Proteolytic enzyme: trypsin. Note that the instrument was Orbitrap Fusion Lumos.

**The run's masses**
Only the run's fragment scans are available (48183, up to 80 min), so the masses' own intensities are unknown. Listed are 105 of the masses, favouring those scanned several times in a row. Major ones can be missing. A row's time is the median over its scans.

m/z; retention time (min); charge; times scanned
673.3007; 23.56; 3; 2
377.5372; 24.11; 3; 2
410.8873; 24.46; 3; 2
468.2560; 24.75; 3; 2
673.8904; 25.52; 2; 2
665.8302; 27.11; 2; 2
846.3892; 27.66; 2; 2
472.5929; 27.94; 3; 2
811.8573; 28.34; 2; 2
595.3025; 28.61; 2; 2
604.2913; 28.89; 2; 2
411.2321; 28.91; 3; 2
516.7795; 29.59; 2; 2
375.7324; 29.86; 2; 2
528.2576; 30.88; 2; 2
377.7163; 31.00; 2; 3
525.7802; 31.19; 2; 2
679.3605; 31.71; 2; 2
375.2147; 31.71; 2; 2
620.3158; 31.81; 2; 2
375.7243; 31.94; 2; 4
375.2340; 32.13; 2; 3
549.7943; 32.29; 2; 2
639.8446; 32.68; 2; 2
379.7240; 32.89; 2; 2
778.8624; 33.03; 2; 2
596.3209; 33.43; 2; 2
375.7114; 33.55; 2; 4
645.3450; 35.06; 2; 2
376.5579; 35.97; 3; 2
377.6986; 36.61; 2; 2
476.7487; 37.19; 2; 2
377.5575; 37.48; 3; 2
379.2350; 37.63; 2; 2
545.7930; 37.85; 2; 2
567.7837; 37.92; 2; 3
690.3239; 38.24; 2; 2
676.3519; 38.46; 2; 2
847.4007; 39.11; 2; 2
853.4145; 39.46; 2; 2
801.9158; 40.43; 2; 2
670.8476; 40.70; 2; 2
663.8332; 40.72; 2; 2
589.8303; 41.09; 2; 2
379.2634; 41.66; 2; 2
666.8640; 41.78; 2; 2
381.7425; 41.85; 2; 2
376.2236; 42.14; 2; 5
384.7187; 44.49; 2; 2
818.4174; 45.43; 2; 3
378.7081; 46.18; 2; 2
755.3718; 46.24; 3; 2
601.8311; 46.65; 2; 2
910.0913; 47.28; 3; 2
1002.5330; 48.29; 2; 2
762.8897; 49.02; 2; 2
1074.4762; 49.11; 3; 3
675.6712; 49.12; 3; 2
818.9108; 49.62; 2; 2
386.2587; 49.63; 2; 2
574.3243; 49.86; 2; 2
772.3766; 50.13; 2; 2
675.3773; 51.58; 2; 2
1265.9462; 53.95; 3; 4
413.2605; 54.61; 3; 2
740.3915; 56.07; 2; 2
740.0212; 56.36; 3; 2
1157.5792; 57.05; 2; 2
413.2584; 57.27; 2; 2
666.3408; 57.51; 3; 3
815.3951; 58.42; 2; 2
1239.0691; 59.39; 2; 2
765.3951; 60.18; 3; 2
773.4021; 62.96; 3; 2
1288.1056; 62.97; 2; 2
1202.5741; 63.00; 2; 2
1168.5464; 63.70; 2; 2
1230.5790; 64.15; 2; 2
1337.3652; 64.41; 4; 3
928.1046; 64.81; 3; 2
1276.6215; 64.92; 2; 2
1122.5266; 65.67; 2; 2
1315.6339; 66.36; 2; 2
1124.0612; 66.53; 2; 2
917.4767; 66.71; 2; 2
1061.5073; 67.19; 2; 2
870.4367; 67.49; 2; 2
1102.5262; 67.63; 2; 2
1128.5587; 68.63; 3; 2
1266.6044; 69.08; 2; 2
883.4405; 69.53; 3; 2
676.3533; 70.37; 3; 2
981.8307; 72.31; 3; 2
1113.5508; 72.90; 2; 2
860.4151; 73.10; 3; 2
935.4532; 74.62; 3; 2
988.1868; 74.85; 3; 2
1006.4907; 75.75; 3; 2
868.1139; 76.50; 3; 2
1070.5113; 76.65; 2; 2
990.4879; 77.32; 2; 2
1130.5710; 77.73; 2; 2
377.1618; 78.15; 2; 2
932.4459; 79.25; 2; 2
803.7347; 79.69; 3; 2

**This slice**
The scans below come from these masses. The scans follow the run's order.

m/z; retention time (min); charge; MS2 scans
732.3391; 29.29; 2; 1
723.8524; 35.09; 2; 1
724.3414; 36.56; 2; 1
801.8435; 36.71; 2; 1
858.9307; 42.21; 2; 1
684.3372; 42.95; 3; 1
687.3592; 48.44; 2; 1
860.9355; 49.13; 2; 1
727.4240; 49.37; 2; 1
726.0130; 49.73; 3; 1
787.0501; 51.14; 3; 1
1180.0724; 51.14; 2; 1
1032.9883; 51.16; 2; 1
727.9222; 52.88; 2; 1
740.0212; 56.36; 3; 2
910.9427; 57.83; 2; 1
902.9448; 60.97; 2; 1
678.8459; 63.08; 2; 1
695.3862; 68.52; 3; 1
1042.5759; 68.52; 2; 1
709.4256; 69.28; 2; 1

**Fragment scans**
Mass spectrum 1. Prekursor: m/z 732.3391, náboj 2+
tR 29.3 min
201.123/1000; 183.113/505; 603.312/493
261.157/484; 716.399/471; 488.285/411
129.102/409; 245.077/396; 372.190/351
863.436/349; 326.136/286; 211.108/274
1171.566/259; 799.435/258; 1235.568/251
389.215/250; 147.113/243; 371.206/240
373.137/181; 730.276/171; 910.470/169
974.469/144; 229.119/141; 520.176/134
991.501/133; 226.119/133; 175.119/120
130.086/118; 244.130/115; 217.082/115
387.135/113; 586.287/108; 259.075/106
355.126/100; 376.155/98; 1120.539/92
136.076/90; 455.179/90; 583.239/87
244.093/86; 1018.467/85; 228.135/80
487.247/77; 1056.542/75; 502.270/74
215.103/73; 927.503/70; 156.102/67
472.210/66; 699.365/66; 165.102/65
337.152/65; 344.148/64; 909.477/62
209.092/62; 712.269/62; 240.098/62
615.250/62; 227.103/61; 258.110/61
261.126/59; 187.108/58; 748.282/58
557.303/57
Shortlist:
1. EVDEQM[+15.9949]LN[+0.9840]VQNK	fair, 65%
2. EVDEQM[+15.9949]IN[+0.9840]VQNK	speculative, 35%
What each peak is (best match): 147.11 = y1, 261.16 = y2, 389.22 = y3, 488.29 = y4, 603.31 = y5, 716.40 = y6, 863.44 = y7, 991.50 = y8, 1120.54 = y9, 1235.57 = y10, 229.12 = b2, 344.15 = b3, 748.28 = b6, 129.10 = y1-H2O, 130.09 = y1-NH3, 244.13 = y2-NH3, 371.21 = y3-H2O, 372.19 = y3-NH3, 586.29 = y5-NH3, 699.37 = y6-NH3, 799.44 = y7-CH4SO, 974.47 = y8-NH3, 1056.54 = y9-CH4SO, 1171.57 = y10-CH4SO, 211.11 = b2-H2O, 326.14 = b3-H2O, 455.18 = b4-H2O, 583.24 = b5-H2O, 730.28 = b6-H2O, 201.12 = a2, 187.11 = internal VD-CO, 215.10 = internal VD, 217.08 = internal DE-CO, 228.14 = internal VQ, 240.10 = internal EQ-H2O, 245.08 = internal DE, 258.11 = internal EQ, 261.13 = internal M[+15.9949]L, 355.13 = internal DEQ-H2O, 373.14 = internal DEQ, 376.16 = internal M[+15.9949]LN[+0.9840], 520.18 = internal DEQM[+15.9949]

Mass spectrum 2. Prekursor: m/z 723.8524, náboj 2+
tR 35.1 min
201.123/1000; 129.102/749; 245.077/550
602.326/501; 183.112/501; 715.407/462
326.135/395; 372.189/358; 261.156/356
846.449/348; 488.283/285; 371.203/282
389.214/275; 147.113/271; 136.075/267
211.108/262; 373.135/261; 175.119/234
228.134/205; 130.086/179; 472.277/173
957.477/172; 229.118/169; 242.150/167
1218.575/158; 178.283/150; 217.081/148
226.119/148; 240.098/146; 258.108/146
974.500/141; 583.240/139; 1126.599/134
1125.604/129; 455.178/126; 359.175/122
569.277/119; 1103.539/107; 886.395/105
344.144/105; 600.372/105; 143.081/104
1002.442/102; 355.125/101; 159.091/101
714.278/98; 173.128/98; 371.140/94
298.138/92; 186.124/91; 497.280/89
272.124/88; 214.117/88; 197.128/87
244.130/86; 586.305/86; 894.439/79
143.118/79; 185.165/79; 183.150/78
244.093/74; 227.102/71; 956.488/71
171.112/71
Shortlist:
1. EVDEQMLNVQNK	good, 95%
What each peak is: 147.11 = y1, 261.16 = y2, 389.21 = y3, 488.28 = y4, 602.33 = y5, 715.41 = y6, 846.45 = y7, 974.50 = y8, 1103.54 = y9, 1218.58 = y10, 229.12 = b2, 344.14 = b3, 129.10 = y1-H2O, 130.09 = y1-NH3, 244.13 = y2-NH3, 371.20 = y3-H2O, 372.19 = y3-NH3, 957.48 = y8-NH3, 211.11 = b2-H2O, 326.14 = b3-H2O, 455.18 = b4-H2O, 583.24 = b5-H2O, 714.28 = b6-H2O, 201.12 = a2, 186.12 = internal NV-CO, 214.12 = internal NV, 217.08 = internal DE-CO, 228.13 = internal LN, 240.10 = internal EQ-H2O, 245.08 = internal DE, 258.11 = internal EQ, 355.13 = internal DEQ-H2O, 359.18 = internal MLN, 373.14 = internal DEQ

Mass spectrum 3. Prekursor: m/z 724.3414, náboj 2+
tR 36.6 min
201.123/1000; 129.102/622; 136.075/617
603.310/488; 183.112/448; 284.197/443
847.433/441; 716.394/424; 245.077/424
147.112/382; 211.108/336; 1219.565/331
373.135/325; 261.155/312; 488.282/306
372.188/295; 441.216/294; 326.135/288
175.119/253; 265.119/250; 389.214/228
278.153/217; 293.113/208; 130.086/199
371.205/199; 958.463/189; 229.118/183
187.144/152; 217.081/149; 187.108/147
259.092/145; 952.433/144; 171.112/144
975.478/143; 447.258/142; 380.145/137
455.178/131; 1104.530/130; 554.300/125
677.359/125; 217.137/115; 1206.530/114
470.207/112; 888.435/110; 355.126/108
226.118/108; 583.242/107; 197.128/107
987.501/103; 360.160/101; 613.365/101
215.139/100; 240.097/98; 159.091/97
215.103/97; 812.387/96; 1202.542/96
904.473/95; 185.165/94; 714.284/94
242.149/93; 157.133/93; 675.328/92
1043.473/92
Against scan 2, the neutral mass is about 0.98 Da heavier. Recurring here: that scan's b2, y1, y2, y3 and y4. Shifted by that mass: that scan's y5 to 603.31, y6 to 716.39, y7 to 847.43, y9 to 1104.53, y10 to 1219.57.
Shortlist:
1. EVDEQMLN[+0.9840]VQNK	fair, 65%
2. EVDEQMIN[+0.9840]VQNK	speculative, 35%
What each peak is (best match): 147.11 = y1, 261.16 = y2, 389.21 = y3, 488.28 = y4, 603.31 = y5, 716.39 = y6, 847.43 = y7, 1104.53 = y9, 1219.57 = y10, 229.12 = b2, 129.10 = y1-H2O, 130.09 = y1-NH3, 371.21 = y3-H2O, 372.19 = y3-NH3, 958.46 = y8-NH3, 1202.54 = y10-NH3, 211.11 = b2-H2O, 326.14 = b3-H2O, 455.18 = b4-H2O, 201.12 = a2, 187.11 = internal VD-CO, 215.10 = internal VD, 217.08 = internal DE-CO, 245.08 = internal DE, 355.13 = internal DEQ-H2O, 360.16 = internal MLN[+0.9840], 373.14 = internal DEQ

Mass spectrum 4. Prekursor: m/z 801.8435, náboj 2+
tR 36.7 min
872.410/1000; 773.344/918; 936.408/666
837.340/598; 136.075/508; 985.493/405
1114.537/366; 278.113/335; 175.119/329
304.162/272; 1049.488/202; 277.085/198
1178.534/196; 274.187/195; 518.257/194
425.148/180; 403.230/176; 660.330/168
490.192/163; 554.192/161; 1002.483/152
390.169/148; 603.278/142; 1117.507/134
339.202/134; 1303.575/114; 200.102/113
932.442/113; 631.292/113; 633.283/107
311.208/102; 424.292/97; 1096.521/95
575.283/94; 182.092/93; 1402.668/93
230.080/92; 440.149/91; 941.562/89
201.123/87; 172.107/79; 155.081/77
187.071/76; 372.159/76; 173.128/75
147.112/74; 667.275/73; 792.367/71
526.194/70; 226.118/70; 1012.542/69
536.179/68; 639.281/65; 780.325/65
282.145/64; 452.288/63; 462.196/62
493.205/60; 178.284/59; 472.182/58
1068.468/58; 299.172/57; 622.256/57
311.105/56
Shortlist: unknown

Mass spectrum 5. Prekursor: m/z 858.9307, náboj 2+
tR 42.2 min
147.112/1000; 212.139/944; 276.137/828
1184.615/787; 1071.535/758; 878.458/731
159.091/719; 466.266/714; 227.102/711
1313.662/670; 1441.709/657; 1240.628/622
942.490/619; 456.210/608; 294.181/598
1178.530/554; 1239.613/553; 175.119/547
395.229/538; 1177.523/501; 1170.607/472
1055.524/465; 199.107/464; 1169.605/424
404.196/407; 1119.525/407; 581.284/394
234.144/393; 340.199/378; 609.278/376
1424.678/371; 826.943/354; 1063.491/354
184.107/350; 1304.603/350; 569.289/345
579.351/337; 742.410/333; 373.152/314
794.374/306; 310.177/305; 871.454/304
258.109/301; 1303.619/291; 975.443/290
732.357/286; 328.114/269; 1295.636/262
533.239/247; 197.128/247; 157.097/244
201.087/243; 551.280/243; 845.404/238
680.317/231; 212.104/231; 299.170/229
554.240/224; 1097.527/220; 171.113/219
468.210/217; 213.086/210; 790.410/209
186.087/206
Shortlist:
1. M[+15.9949]KQELEAEYLATFK	firm, 99%
What each peak is: 147.11 = y1, 294.18 = y2, 395.23 = y3, 466.27 = y4, 579.35 = y5, 742.41 = y6, 871.45 = y7, 942.49 = y8, 1071.54 = y9, 1184.62 = y10, 1313.66 = y11, 1441.71 = y12, 276.14 = b2, 404.20 = b3, 533.24 = b4, 975.44 = b8, 1424.68 = y12-NH3, 212.14 = b2-CH4SO, 340.20 = b3-CH4SO

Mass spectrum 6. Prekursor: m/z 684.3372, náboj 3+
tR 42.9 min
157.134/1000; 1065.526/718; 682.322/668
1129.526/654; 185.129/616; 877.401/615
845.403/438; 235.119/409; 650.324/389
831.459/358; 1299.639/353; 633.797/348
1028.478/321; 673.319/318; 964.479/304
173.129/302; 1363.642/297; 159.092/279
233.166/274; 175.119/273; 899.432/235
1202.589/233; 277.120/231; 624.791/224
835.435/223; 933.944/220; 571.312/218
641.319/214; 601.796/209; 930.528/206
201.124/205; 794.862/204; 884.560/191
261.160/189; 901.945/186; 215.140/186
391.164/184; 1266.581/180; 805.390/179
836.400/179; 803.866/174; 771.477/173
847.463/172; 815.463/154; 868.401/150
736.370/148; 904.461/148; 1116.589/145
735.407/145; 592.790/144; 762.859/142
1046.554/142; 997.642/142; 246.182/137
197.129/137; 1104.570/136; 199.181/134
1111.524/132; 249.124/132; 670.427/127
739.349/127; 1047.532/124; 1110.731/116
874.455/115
Shortlist:
1. ALIFENPHTEYTM[+15.9949]EALR	firm, 99%
What each peak is: 175.12 = y1, 736.37 = y6, 899.43 = y7, 1028.48 = y8, 1129.53 = y9, 1266.58 = y10, 633.80 = y10++, 1363.64 = y11, 682.32 = y11++, 739.35 = y12++, 803.87 = y13++, 877.40 = y14++, 933.94 = y15++, 185.13 = b2, 835.44 = y7-CH4SO, 964.48 = y8-CH4SO, 1065.53 = y9-CH4SO, 1111.52 = y9-H2O, 1202.59 = y10-CH4SO, 601.80 = y10-CH4SO++, 624.79 = y10-H2O++, 1299.64 = y11-CH4SO, 650.32 = y11-CH4SO++, 673.32 = y11-H2O++, 794.86 = y13-H2O++, 845.40 = y14-CH4SO++, 868.40 = y14-H2O++, 901.95 = y15-CH4SO++, 157.13 = a2, 233.17 = internal IF-CO, 235.12 = internal PH, 249.12 = internal FE-CO, 261.16 = internal IF, 277.12 = internal FE, 391.16 = internal FEN

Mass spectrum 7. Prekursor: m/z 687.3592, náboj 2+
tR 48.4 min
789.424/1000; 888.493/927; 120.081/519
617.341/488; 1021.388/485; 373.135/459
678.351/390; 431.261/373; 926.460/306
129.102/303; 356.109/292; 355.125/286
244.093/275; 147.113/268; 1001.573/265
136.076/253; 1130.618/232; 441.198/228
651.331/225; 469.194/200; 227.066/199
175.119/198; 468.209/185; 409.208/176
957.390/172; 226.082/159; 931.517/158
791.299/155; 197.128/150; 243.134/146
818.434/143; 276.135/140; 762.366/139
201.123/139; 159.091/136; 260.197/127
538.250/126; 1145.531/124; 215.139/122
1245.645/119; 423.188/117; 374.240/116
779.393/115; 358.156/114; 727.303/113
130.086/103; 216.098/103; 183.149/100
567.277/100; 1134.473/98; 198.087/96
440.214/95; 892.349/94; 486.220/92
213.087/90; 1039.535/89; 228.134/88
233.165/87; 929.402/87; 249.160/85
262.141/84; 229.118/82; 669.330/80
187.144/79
Shortlist:
1. QDEIVTAWGNLK	firm, 99%
What each peak is: 147.11 = y1, 260.20 = y2, 374.24 = y3, 431.26 = y4, 617.34 = y5, 789.42 = y7, 888.49 = y8, 1001.57 = y9, 1130.62 = y10, 1245.65 = y11, 244.09 = b2, 373.14 = b3, 486.22 = b4, 129.10 = y1-H2O, 130.09 = y1-NH3, 226.08 = b2-H2O, 227.07 = b2-NH3, 355.13 = b3-H2O, 356.11 = b3-NH3, 468.21 = b4-H2O, 469.19 = b4-NH3, 567.28 = b5-H2O, 216.10 = a2, 678.35 = prec-H2O++, 201.12 = internal VT, 215.14 = internal EI-CO, 228.13 = internal NL, 243.13 = internal EI, 159.09 = imm W

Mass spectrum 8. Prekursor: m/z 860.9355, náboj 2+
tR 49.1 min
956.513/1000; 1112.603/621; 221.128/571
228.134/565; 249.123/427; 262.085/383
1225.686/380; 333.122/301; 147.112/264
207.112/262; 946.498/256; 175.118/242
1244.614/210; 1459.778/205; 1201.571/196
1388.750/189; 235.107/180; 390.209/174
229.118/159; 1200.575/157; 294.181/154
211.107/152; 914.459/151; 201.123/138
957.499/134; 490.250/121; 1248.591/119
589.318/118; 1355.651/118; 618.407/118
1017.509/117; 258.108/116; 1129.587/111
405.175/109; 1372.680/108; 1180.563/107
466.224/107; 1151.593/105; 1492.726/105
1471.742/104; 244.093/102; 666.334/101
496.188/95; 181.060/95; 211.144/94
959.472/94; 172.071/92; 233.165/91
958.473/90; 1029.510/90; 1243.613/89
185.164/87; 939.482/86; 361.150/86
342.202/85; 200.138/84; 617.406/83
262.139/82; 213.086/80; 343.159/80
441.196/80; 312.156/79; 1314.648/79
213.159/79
Shortlist:
1. NM[+15.9949]AYLGVPILQDSGAR	good, 90%
What each peak is: 175.12 = y1, 390.21 = y4, 956.51 = y9, 1112.60 = y11, 1225.69 = y12, 1388.75 = y13, 1459.78 = y14, 262.09 = b2, 333.12 = b3, 496.19 = b4, 939.48 = y9-NH3, 958.47 = b9-NH3, 1314.65 = b12-NH3, 959.47 = b9-NH3 iso1

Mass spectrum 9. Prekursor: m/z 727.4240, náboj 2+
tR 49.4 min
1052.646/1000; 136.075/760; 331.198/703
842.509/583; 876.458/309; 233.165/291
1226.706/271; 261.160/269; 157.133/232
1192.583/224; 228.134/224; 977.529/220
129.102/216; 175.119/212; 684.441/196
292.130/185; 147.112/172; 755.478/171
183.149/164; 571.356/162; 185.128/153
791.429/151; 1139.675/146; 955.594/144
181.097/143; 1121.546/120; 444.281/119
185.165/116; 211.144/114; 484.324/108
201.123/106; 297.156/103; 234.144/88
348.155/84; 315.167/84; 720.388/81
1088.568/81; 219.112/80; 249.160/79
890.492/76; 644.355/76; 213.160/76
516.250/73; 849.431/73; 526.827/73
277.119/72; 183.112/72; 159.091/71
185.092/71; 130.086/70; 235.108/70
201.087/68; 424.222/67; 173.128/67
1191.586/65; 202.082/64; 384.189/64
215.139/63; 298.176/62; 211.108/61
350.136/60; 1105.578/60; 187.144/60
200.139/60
Shortlist:
1. INSSPISAISPIVR	firm, 99%
What each peak is: 175.12 = y1, 484.32 = y4, 571.36 = y5, 684.44 = y6, 755.48 = y7, 842.51 = y8, 955.59 = y9, 1052.65 = y10, 526.83 = y10++, 1139.68 = y11, 1226.71 = y12, 228.13 = b2, 315.17 = b3, 211.11 = b2-NH3, 297.16 = b3-H2O, 384.19 = b4-H2O, 200.14 = a2, 298.18 = internal SPI

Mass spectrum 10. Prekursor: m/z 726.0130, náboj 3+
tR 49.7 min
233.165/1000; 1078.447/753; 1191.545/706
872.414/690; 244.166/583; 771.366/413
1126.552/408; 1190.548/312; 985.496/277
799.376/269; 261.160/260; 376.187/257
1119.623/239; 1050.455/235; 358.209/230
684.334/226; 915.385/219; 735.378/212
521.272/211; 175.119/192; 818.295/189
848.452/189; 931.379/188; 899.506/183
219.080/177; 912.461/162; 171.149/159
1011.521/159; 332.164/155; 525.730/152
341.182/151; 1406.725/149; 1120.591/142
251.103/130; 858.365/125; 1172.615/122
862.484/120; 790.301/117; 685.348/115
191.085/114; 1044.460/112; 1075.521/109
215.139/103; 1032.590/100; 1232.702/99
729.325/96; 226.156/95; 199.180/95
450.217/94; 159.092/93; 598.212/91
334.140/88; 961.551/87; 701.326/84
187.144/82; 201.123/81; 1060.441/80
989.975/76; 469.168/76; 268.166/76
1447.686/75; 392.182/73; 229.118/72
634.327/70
Shortlist:
1. FLDDTHEGYIITSYYNPK	firm, 99%
What each peak is: 244.17 = y2, 358.21 = y3, 521.27 = y4, 684.33 = y5, 771.37 = y6, 872.41 = y7, 985.50 = y8, 261.16 = b2, 376.19 = b3, 729.33 = b6, 858.37 = b7, 915.39 = b8, 1078.45 = b9, 226.16 = y2-H2O, 341.18 = y3-NH3, 1060.44 = b9-H2O, 233.17 = a2, 701.33 = a6, 1050.46 = a9, 187.14 = internal IT-CO, 201.12 = internal LD-CO, 215.14 = internal IT, 229.12 = internal LD, 251.10 = internal SY, 469.17 = internal DDTH

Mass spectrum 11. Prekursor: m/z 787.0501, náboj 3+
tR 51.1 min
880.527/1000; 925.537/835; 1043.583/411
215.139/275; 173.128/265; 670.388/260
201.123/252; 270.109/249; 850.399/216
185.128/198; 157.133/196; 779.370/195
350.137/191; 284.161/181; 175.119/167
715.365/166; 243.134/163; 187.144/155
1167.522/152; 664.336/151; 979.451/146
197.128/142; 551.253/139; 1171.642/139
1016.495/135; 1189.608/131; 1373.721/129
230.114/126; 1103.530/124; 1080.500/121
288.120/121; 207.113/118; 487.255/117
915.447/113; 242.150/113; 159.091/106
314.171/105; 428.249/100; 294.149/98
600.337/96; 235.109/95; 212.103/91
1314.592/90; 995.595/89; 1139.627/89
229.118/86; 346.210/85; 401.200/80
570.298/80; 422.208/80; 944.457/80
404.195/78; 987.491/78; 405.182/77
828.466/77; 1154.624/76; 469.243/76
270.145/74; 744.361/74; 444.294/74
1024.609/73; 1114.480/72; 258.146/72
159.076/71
Shortlist:
1. LTSLTNSVTQFSTEADLEQM[+15.9949]K	firm, 99%
What each peak is: 294.15 = y2, 422.21 = y3, 551.25 = y4, 664.34 = y5, 779.37 = y6, 850.40 = y7, 979.45 = y8, 1080.50 = y9, 1167.52 = y10, 1314.59 = y11, 215.14 = b2, 404.20 = y3-H2O, 405.18 = y3-NH3, 487.26 = y4-CH4SO, 600.34 = y5-CH4SO, 715.37 = y6-CH4SO, 915.45 = y8-CH4SO, 1016.50 = y9-CH4SO, 1103.53 = y10-CH4SO, 197.13 = b2-H2O, 284.16 = b3-H2O, 187.14 = a2

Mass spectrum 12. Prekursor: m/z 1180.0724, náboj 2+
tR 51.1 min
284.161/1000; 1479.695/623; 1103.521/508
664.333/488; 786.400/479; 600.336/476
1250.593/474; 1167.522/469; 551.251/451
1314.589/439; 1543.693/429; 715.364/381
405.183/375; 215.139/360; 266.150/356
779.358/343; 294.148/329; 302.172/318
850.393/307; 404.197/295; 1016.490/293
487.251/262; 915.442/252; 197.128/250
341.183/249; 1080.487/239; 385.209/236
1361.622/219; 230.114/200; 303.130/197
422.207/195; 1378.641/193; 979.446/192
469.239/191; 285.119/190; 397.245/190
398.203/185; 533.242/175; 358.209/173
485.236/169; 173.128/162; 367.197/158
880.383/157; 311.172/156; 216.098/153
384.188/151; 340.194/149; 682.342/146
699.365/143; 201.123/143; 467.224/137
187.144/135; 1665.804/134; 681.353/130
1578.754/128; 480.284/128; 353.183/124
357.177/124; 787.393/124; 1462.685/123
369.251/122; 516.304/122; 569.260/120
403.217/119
Same neutral mass as scan 11, in a different charge state and at about the same time. The peaks in common include scan 11's y4, y5, y6, y7, y8, y9, y10 and y11.
Shortlist:
1. LTSLTNSVTQFSTEADLEQM[+15.9949]K	firm, 99%
What each peak is: 294.15 = y2, 422.21 = y3, 551.25 = y4, 664.33 = y5, 779.36 = y6, 850.39 = y7, 979.45 = y8, 1080.49 = y9, 1167.52 = y10, 1314.59 = y11, 1543.69 = y13, 215.14 = b2, 302.17 = b3, 516.30 = b5, 358.21 = y3-CH4SO, 404.20 = y3-H2O, 405.18 = y3-NH3, 487.25 = y4-CH4SO, 533.24 = y4-H2O, 600.34 = y5-CH4SO, 715.36 = y6-CH4SO, 786.40 = y7-CH4SO, 915.44 = y8-CH4SO, 1016.49 = y9-CH4SO, 1103.52 = y10-CH4SO, 1250.59 = y11-CH4SO, 1378.64 = y12-CH4SO, 1479.70 = y13-CH4SO, 1665.80 = y15-CH4SO, 197.13 = b2-H2O, 284.16 = b3-H2O, 397.25 = b4-H2O, 699.37 = b7-H2O, 187.14 = a2, 173.13 = internal SL-CO, 201.12 = internal SL, 216.10 = internal TN, 230.11 = internal TQ, 285.12 = internal TNS-H2O, 303.13 = internal TNS, 403.22 = internal TSLT

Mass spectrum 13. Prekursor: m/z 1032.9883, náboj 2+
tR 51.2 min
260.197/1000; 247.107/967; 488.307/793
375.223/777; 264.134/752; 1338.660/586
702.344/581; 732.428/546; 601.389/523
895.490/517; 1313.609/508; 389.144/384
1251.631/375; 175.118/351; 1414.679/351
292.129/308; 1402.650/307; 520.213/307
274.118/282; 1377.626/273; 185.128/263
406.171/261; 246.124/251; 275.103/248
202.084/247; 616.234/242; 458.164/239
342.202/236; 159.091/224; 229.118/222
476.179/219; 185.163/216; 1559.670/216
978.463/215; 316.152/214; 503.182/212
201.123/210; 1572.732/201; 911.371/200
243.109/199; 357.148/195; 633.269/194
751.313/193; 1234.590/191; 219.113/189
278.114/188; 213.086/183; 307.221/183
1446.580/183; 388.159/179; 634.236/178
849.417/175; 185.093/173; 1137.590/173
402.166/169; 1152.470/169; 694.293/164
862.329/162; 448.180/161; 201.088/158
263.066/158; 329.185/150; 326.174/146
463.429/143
Shortlist:
1. QYNSGTYNNQYMILDLK	firm, 99%
What each peak is: 260.20 = y2, 375.22 = y3, 488.31 = y4, 601.39 = y5, 732.43 = y6, 895.49 = y7, 1137.59 = y9, 1251.63 = y10, 1414.68 = y11, 292.13 = b2, 406.17 = b3, 1234.59 = y10-NH3, 274.12 = b2-H2O, 275.10 = b2-NH3, 388.16 = b3-H2O, 389.14 = b3-NH3, 476.18 = b4-NH3, 633.27 = b6-H2O, 634.24 = b6-NH3, 1152.47 = b10-H2O, 1446.58 = b12-H2O, 1559.67 = b13-H2O, 264.13 = a2, 201.12 = internal LD-CO, 229.12 = internal LD, 243.11 = internal NQ, 278.11 = internal YN, 342.20 = internal ILD, 357.15 = internal NNQ, 520.21 = internal YNNQ

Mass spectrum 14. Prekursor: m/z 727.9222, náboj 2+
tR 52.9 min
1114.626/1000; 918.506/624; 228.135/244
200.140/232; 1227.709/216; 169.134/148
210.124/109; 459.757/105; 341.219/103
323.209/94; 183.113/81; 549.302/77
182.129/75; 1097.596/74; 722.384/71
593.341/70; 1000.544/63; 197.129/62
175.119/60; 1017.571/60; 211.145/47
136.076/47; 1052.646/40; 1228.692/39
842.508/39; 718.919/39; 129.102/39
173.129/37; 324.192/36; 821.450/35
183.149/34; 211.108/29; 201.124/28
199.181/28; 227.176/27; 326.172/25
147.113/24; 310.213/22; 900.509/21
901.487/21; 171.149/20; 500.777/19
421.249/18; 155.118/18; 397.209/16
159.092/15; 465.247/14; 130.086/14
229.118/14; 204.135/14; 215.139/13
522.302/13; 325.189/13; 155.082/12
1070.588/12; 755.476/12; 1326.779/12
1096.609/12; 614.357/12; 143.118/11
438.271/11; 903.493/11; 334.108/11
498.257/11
Shortlist:
1. INSSPISAISPIVR as its M+1 isotope	tentative, 55%
2. NLLAESRQLAALR	speculative, 5%
What each peak is (best match): 175.12 = y1, 755.48 = y7, 842.51 = y8, 1052.65 = y10, 228.14 = b2, 210.12 = b2-H2O, 211.11 = b2-NH3, 200.14 = a2

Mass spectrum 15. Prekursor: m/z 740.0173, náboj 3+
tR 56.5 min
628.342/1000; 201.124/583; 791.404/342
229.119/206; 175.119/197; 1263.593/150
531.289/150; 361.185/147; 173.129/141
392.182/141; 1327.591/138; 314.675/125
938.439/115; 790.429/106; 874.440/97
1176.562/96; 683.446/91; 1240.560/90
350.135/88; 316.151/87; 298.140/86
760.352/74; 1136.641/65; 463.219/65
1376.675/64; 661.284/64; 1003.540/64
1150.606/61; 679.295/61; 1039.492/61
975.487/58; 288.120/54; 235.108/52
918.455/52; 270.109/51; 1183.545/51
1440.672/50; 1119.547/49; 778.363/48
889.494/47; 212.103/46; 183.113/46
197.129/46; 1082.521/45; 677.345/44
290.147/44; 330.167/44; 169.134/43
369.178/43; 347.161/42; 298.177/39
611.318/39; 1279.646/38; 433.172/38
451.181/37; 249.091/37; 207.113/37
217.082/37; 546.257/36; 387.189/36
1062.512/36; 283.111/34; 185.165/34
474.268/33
Shortlist:
1. DLYAN[+0.9840]TVLSGGSTM[+15.9949]YPGIADR	good, 95%
What each peak is: 175.12 = y1, 290.15 = y2, 361.19 = y3, 474.27 = y4, 531.29 = y5, 628.34 = y6, 314.68 = y6++, 791.40 = y7, 938.44 = y8, 1039.49 = y9, 1183.55 = y11, 1240.56 = y12, 1327.59 = y13, 1440.67 = y14, 229.12 = b2, 392.18 = b3, 463.22 = b4, 679.30 = b6, 778.36 = b7, 611.32 = y6-NH3, 874.44 = y8-CH4SO, 975.49 = y9-CH4SO, 1119.55 = y11-CH4SO, 1176.56 = y12-CH4SO, 1263.59 = y13-CH4SO, 1376.68 = y14-CH4SO, 661.28 = b6-H2O, 760.35 = b7-H2O, 201.12 = a2, 207.11 = internal YA-CO, 217.08 = internal N[+0.9840]T, 235.11 = internal YA, 249.09 = internal TM[+15.9949], 270.11 = internal AN[+0.9840]T-H2O, 288.12 = internal AN[+0.9840]T, 298.14 = internal N[+0.9840]TV-H2O, 316.15 = internal N[+0.9840]TV, 350.14 = internal YAN[+0.9840], 387.19 = internal AN[+0.9840]TV, 451.18 = internal YAN[+0.9840]T

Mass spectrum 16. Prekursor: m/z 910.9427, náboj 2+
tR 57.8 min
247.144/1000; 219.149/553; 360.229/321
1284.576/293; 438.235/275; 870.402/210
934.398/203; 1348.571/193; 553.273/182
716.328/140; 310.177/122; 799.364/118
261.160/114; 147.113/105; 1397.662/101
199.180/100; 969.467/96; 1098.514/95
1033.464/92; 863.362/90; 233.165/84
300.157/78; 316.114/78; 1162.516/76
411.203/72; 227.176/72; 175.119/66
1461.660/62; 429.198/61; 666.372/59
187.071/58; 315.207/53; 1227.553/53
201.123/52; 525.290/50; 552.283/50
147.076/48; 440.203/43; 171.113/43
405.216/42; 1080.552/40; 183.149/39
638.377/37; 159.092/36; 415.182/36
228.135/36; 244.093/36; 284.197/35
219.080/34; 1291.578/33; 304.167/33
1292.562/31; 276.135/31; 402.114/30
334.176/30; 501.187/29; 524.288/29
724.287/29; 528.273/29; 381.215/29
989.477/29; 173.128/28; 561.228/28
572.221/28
Shortlist:
1. VFLLGEEVAM[+15.9949]YDGAYK	firm, 99%
What each peak is: 147.11 = y1, 310.18 = y2, 381.22 = y3, 438.24 = y4, 716.33 = y6, 863.36 = y7, 934.40 = y8, 1033.46 = y9, 1162.52 = y10, 1348.57 = y12, 1461.66 = y13, 247.14 = b2, 360.23 = b3, 799.36 = y7-CH4SO, 870.40 = y8-CH4SO, 969.47 = y9-CH4SO, 1098.51 = y10-CH4SO, 1227.55 = y11-CH4SO, 1284.58 = y12-CH4SO, 1397.66 = y13-CH4SO, 219.15 = a2, 171.11 = internal LG, 187.07 = internal GE, 199.18 = internal LL-CO, 219.08 = internal AM[+15.9949], 227.18 = internal LL, 233.17 = internal FL-CO, 244.09 = internal DGA, 261.16 = internal FL, 284.20 = internal LLG, 300.16 = internal LGE, 316.11 = internal GEE, 415.18 = internal GEEV, 429.20 = internal LGEE

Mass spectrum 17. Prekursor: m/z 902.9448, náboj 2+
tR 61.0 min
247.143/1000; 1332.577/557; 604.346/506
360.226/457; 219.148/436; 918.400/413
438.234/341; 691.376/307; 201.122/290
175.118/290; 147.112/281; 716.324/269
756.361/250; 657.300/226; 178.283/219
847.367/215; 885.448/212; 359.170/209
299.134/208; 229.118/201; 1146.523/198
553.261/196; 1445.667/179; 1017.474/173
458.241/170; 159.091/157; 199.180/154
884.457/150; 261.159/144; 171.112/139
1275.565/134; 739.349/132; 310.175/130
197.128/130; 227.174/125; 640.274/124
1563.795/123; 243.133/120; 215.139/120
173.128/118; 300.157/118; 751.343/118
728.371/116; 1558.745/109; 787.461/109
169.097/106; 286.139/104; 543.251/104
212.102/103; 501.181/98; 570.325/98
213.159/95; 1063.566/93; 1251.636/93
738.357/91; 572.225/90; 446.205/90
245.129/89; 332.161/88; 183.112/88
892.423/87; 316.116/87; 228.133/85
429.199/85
Relative to scan 16, this peptide measures about 16.00 Da lighter. Recurring here: that scan's b2, b3, y1, y2, y4 and y6. Moved by the same mass: that scan's y7 to 847.37, y8 to 918.40, y9 to 1017.47, y10 to 1146.52, y12 to 1332.58.
Shortlist:
1. VFLLGEEVAMYDGAYK	firm, 99%
What each peak is: 147.11 = y1, 310.18 = y2, 438.23 = y4, 553.26 = y5, 716.32 = y6, 847.37 = y7, 918.40 = y8, 1017.47 = y9, 1146.52 = y10, 1275.57 = y11, 1332.58 = y12, 1445.67 = y13, 1558.75 = y14, 247.14 = b2, 360.23 = b3, 219.15 = a2, 171.11 = internal LG, 199.18 = internal LL-CO, 201.12 = internal EV-CO, 227.17 = internal LL, 229.12 = internal EV, 261.16 = internal FL, 300.16 = internal LGE, 316.12 = internal GEE, 429.20 = internal LGEE

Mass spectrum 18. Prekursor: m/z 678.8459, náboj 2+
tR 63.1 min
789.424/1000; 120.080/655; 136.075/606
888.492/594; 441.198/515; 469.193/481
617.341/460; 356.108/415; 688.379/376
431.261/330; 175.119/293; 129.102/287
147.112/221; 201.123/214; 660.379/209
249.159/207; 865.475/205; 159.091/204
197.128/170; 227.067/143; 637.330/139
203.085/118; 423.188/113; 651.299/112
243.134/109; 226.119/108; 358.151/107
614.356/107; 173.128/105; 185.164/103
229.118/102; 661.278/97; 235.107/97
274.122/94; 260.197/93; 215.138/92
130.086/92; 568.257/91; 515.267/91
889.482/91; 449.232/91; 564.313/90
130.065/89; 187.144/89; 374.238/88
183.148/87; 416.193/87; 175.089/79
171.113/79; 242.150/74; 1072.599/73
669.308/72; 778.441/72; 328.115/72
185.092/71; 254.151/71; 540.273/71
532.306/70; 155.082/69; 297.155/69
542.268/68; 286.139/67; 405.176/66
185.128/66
Against scan 7, the neutral mass is about 17.03 Da lighter. The peaks in common include that scan's y1, y2, y3, y4, y5, y7 and y8. Shifted by that mass: that scan's b2 to 227.07, b3 to 356.11, b4 to 469.19.
Shortlist:
1. [-17.0265]-QDEIVTAWGNLK	firm, 99%
What each peak is: 147.11 = y1, 260.20 = y2, 374.24 = y3, 431.26 = y4, 617.34 = y5, 688.38 = y6, 789.42 = y7, 888.49 = y8, 227.07 = b2, 356.11 = b3, 469.19 = b4, 568.26 = b5, 669.31 = b6, 129.10 = y1-H2O, 130.09 = y1-NH3, 651.30 = b6-H2O, 328.12 = a3, 441.20 = a4, 173.13 = internal VT-CO, 201.12 = internal VT, 215.14 = internal EI-CO, 243.13 = internal EI, 358.15 = internal WGN, 416.19 = internal TAWG, 159.09 = imm W

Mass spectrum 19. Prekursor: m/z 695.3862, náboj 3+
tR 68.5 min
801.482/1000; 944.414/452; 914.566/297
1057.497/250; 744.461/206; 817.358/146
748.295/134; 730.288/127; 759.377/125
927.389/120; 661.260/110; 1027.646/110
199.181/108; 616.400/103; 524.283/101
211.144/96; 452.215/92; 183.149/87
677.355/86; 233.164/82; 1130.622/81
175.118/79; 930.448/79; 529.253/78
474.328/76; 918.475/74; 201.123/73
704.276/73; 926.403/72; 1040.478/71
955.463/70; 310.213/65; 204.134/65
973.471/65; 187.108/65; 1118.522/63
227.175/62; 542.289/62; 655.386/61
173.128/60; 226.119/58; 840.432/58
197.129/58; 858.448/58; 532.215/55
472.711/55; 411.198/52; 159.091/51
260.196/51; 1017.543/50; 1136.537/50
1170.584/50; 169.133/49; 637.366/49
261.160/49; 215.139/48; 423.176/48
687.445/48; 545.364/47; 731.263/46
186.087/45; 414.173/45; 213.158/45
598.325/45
Shortlist:
1. NAQM[+15.9949]AESPVLLLGGAAATLLK	firm, 99%
What each peak is: 260.20 = y2, 474.33 = y4, 545.36 = y5, 616.40 = y6, 687.45 = y7, 744.46 = y8, 801.48 = y9, 914.57 = y10, 1027.65 = y11, 186.09 = b2, 532.22 = b5, 661.26 = b6, 748.30 = b7, 944.41 = b9, 1057.50 = b10, 1170.58 = b11, 730.29 = b7-H2O, 731.26 = b7-NH3, 926.40 = b9-H2O, 927.39 = b9-NH3, 1040.48 = b10-NH3, 169.13 = internal PV-CO, 197.13 = internal PV, 199.18 = internal LL-CO, 213.16 = internal VL, 215.14 = internal TL, 227.18 = internal LL, 310.21 = internal PVL

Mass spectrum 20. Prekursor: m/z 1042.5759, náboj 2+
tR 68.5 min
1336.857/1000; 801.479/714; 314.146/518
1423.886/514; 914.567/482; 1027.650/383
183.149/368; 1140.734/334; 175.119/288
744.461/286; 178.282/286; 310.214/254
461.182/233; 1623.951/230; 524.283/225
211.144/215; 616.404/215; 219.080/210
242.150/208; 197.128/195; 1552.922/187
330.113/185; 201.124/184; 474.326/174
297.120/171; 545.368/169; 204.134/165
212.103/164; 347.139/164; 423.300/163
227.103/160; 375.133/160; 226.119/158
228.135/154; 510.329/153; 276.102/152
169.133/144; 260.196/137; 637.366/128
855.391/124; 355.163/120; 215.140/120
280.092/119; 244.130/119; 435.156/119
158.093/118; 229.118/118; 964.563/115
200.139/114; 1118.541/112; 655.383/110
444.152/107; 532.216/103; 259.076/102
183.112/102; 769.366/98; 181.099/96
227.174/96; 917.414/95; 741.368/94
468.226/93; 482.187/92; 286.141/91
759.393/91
The same neutral mass as scan 19, at another charge and at about the same time. Shared peaks include scan 19's y2, y4, y5, y6, y8, y9, y10 and y11.
Shortlist:
1. NAQM[+15.9949]AESPVLLLGGAAATLLK	firm, 99%
What each peak is: 260.20 = y2, 474.33 = y4, 545.37 = y5, 616.40 = y6, 744.46 = y8, 801.48 = y9, 914.57 = y10, 1027.65 = y11, 1140.73 = y12, 1336.86 = y14, 1423.89 = y15, 1552.92 = y16, 1623.95 = y17, 314.15 = b3, 461.18 = b4, 532.22 = b5, 297.12 = b3-NH3, 444.15 = b4-NH3, 158.09 = a2, 169.13 = internal PV-CO, 197.13 = internal PV, 215.14 = internal TL, 219.08 = internal M[+15.9949]A, 226.12 = internal AAT-H2O, 227.17 = internal LL, 228.14 = internal LGG, 244.13 = internal AAT, 276.10 = internal QM[+15.9949], 310.21 = internal PVL, 347.14 = internal AQM[+15.9949], 435.16 = internal M[+15.9949]AES

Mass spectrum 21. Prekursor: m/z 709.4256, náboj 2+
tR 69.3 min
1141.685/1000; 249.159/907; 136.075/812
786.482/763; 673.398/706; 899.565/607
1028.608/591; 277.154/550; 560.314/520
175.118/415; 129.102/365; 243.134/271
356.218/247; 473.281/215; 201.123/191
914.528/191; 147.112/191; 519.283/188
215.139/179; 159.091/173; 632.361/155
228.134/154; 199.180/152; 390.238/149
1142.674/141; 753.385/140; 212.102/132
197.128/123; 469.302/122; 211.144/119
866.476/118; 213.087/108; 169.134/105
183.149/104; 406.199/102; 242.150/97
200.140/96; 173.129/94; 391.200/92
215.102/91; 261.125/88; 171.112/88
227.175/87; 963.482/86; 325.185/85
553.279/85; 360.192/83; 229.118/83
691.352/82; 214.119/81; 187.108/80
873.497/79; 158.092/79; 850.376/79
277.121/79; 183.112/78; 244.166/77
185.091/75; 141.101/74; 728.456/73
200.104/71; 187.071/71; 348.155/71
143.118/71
Shortlist:
1. YILELLISGLQR	firm, 99%
What each peak is: 175.12 = y1, 473.28 = y4, 560.31 = y5, 673.40 = y6, 786.48 = y7, 899.57 = y8, 1028.61 = y9, 1141.69 = y10, 277.15 = b2, 390.24 = b3, 519.28 = b4, 632.36 = b5, 158.09 = y1-NH3, 249.16 = a2, 143.12 = internal GL-CO, 171.11 = internal GL, 173.13 = internal IS-CO, 183.11 = internal IS-H2O, 199.18 = internal IL-CO, 201.12 = internal IS, 215.14 = internal LE-CO, 227.18 = internal IL, 242.15 = internal LQ, 243.13 = internal LE, 356.22 = internal ILE, 469.30 = internal ILEL, 136.08 = imm Y

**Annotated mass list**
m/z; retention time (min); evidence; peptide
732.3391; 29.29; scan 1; EVDEQM[+15.9949]LN[+0.9840]VQNK (I or L uncertain)
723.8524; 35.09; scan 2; EVDEQMLNVQNK
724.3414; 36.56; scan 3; EVDEQMLN[+0.9840]VQNK (I or L uncertain)
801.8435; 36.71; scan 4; not assigned
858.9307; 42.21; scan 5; M[+15.9949]KQELEAEYLATFK
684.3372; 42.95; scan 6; ALIFENPHTEYTM[+15.9949]EALR
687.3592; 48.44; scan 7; QDEIVTAWGNLK
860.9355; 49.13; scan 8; NM[+15.9949]AYLGVPILQDSGAR
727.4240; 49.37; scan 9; INSSPISAISPIVR
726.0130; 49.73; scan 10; FLDDTHEGYIITSYYNPK
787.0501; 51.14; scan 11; LTSLTNSVTQFSTEADLEQM[+15.9949]K
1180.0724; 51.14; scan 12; LTSLTNSVTQFSTEADLEQM[+15.9949]K
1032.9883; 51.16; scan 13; QYNSGTYNNQYMILDLK
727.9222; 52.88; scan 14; INSSPISAISPIVR as its M+1 isotope (uncertain)
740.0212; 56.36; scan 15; DLYAN[+0.9840]TVLSGGSTM[+15.9949]YPGIADR
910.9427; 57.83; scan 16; VFLLGEEVAM[+15.9949]YDGAYK
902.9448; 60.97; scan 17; VFLLGEEVAMYDGAYK
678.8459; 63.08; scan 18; [-17.0265]-QDEIVTAWGNLK
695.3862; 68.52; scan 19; NAQM[+15.9949]AESPVLLLGGAAATLLK
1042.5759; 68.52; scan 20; NAQM[+15.9949]AESPVLLLGGAAATLLK
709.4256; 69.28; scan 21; YILELLISGLQR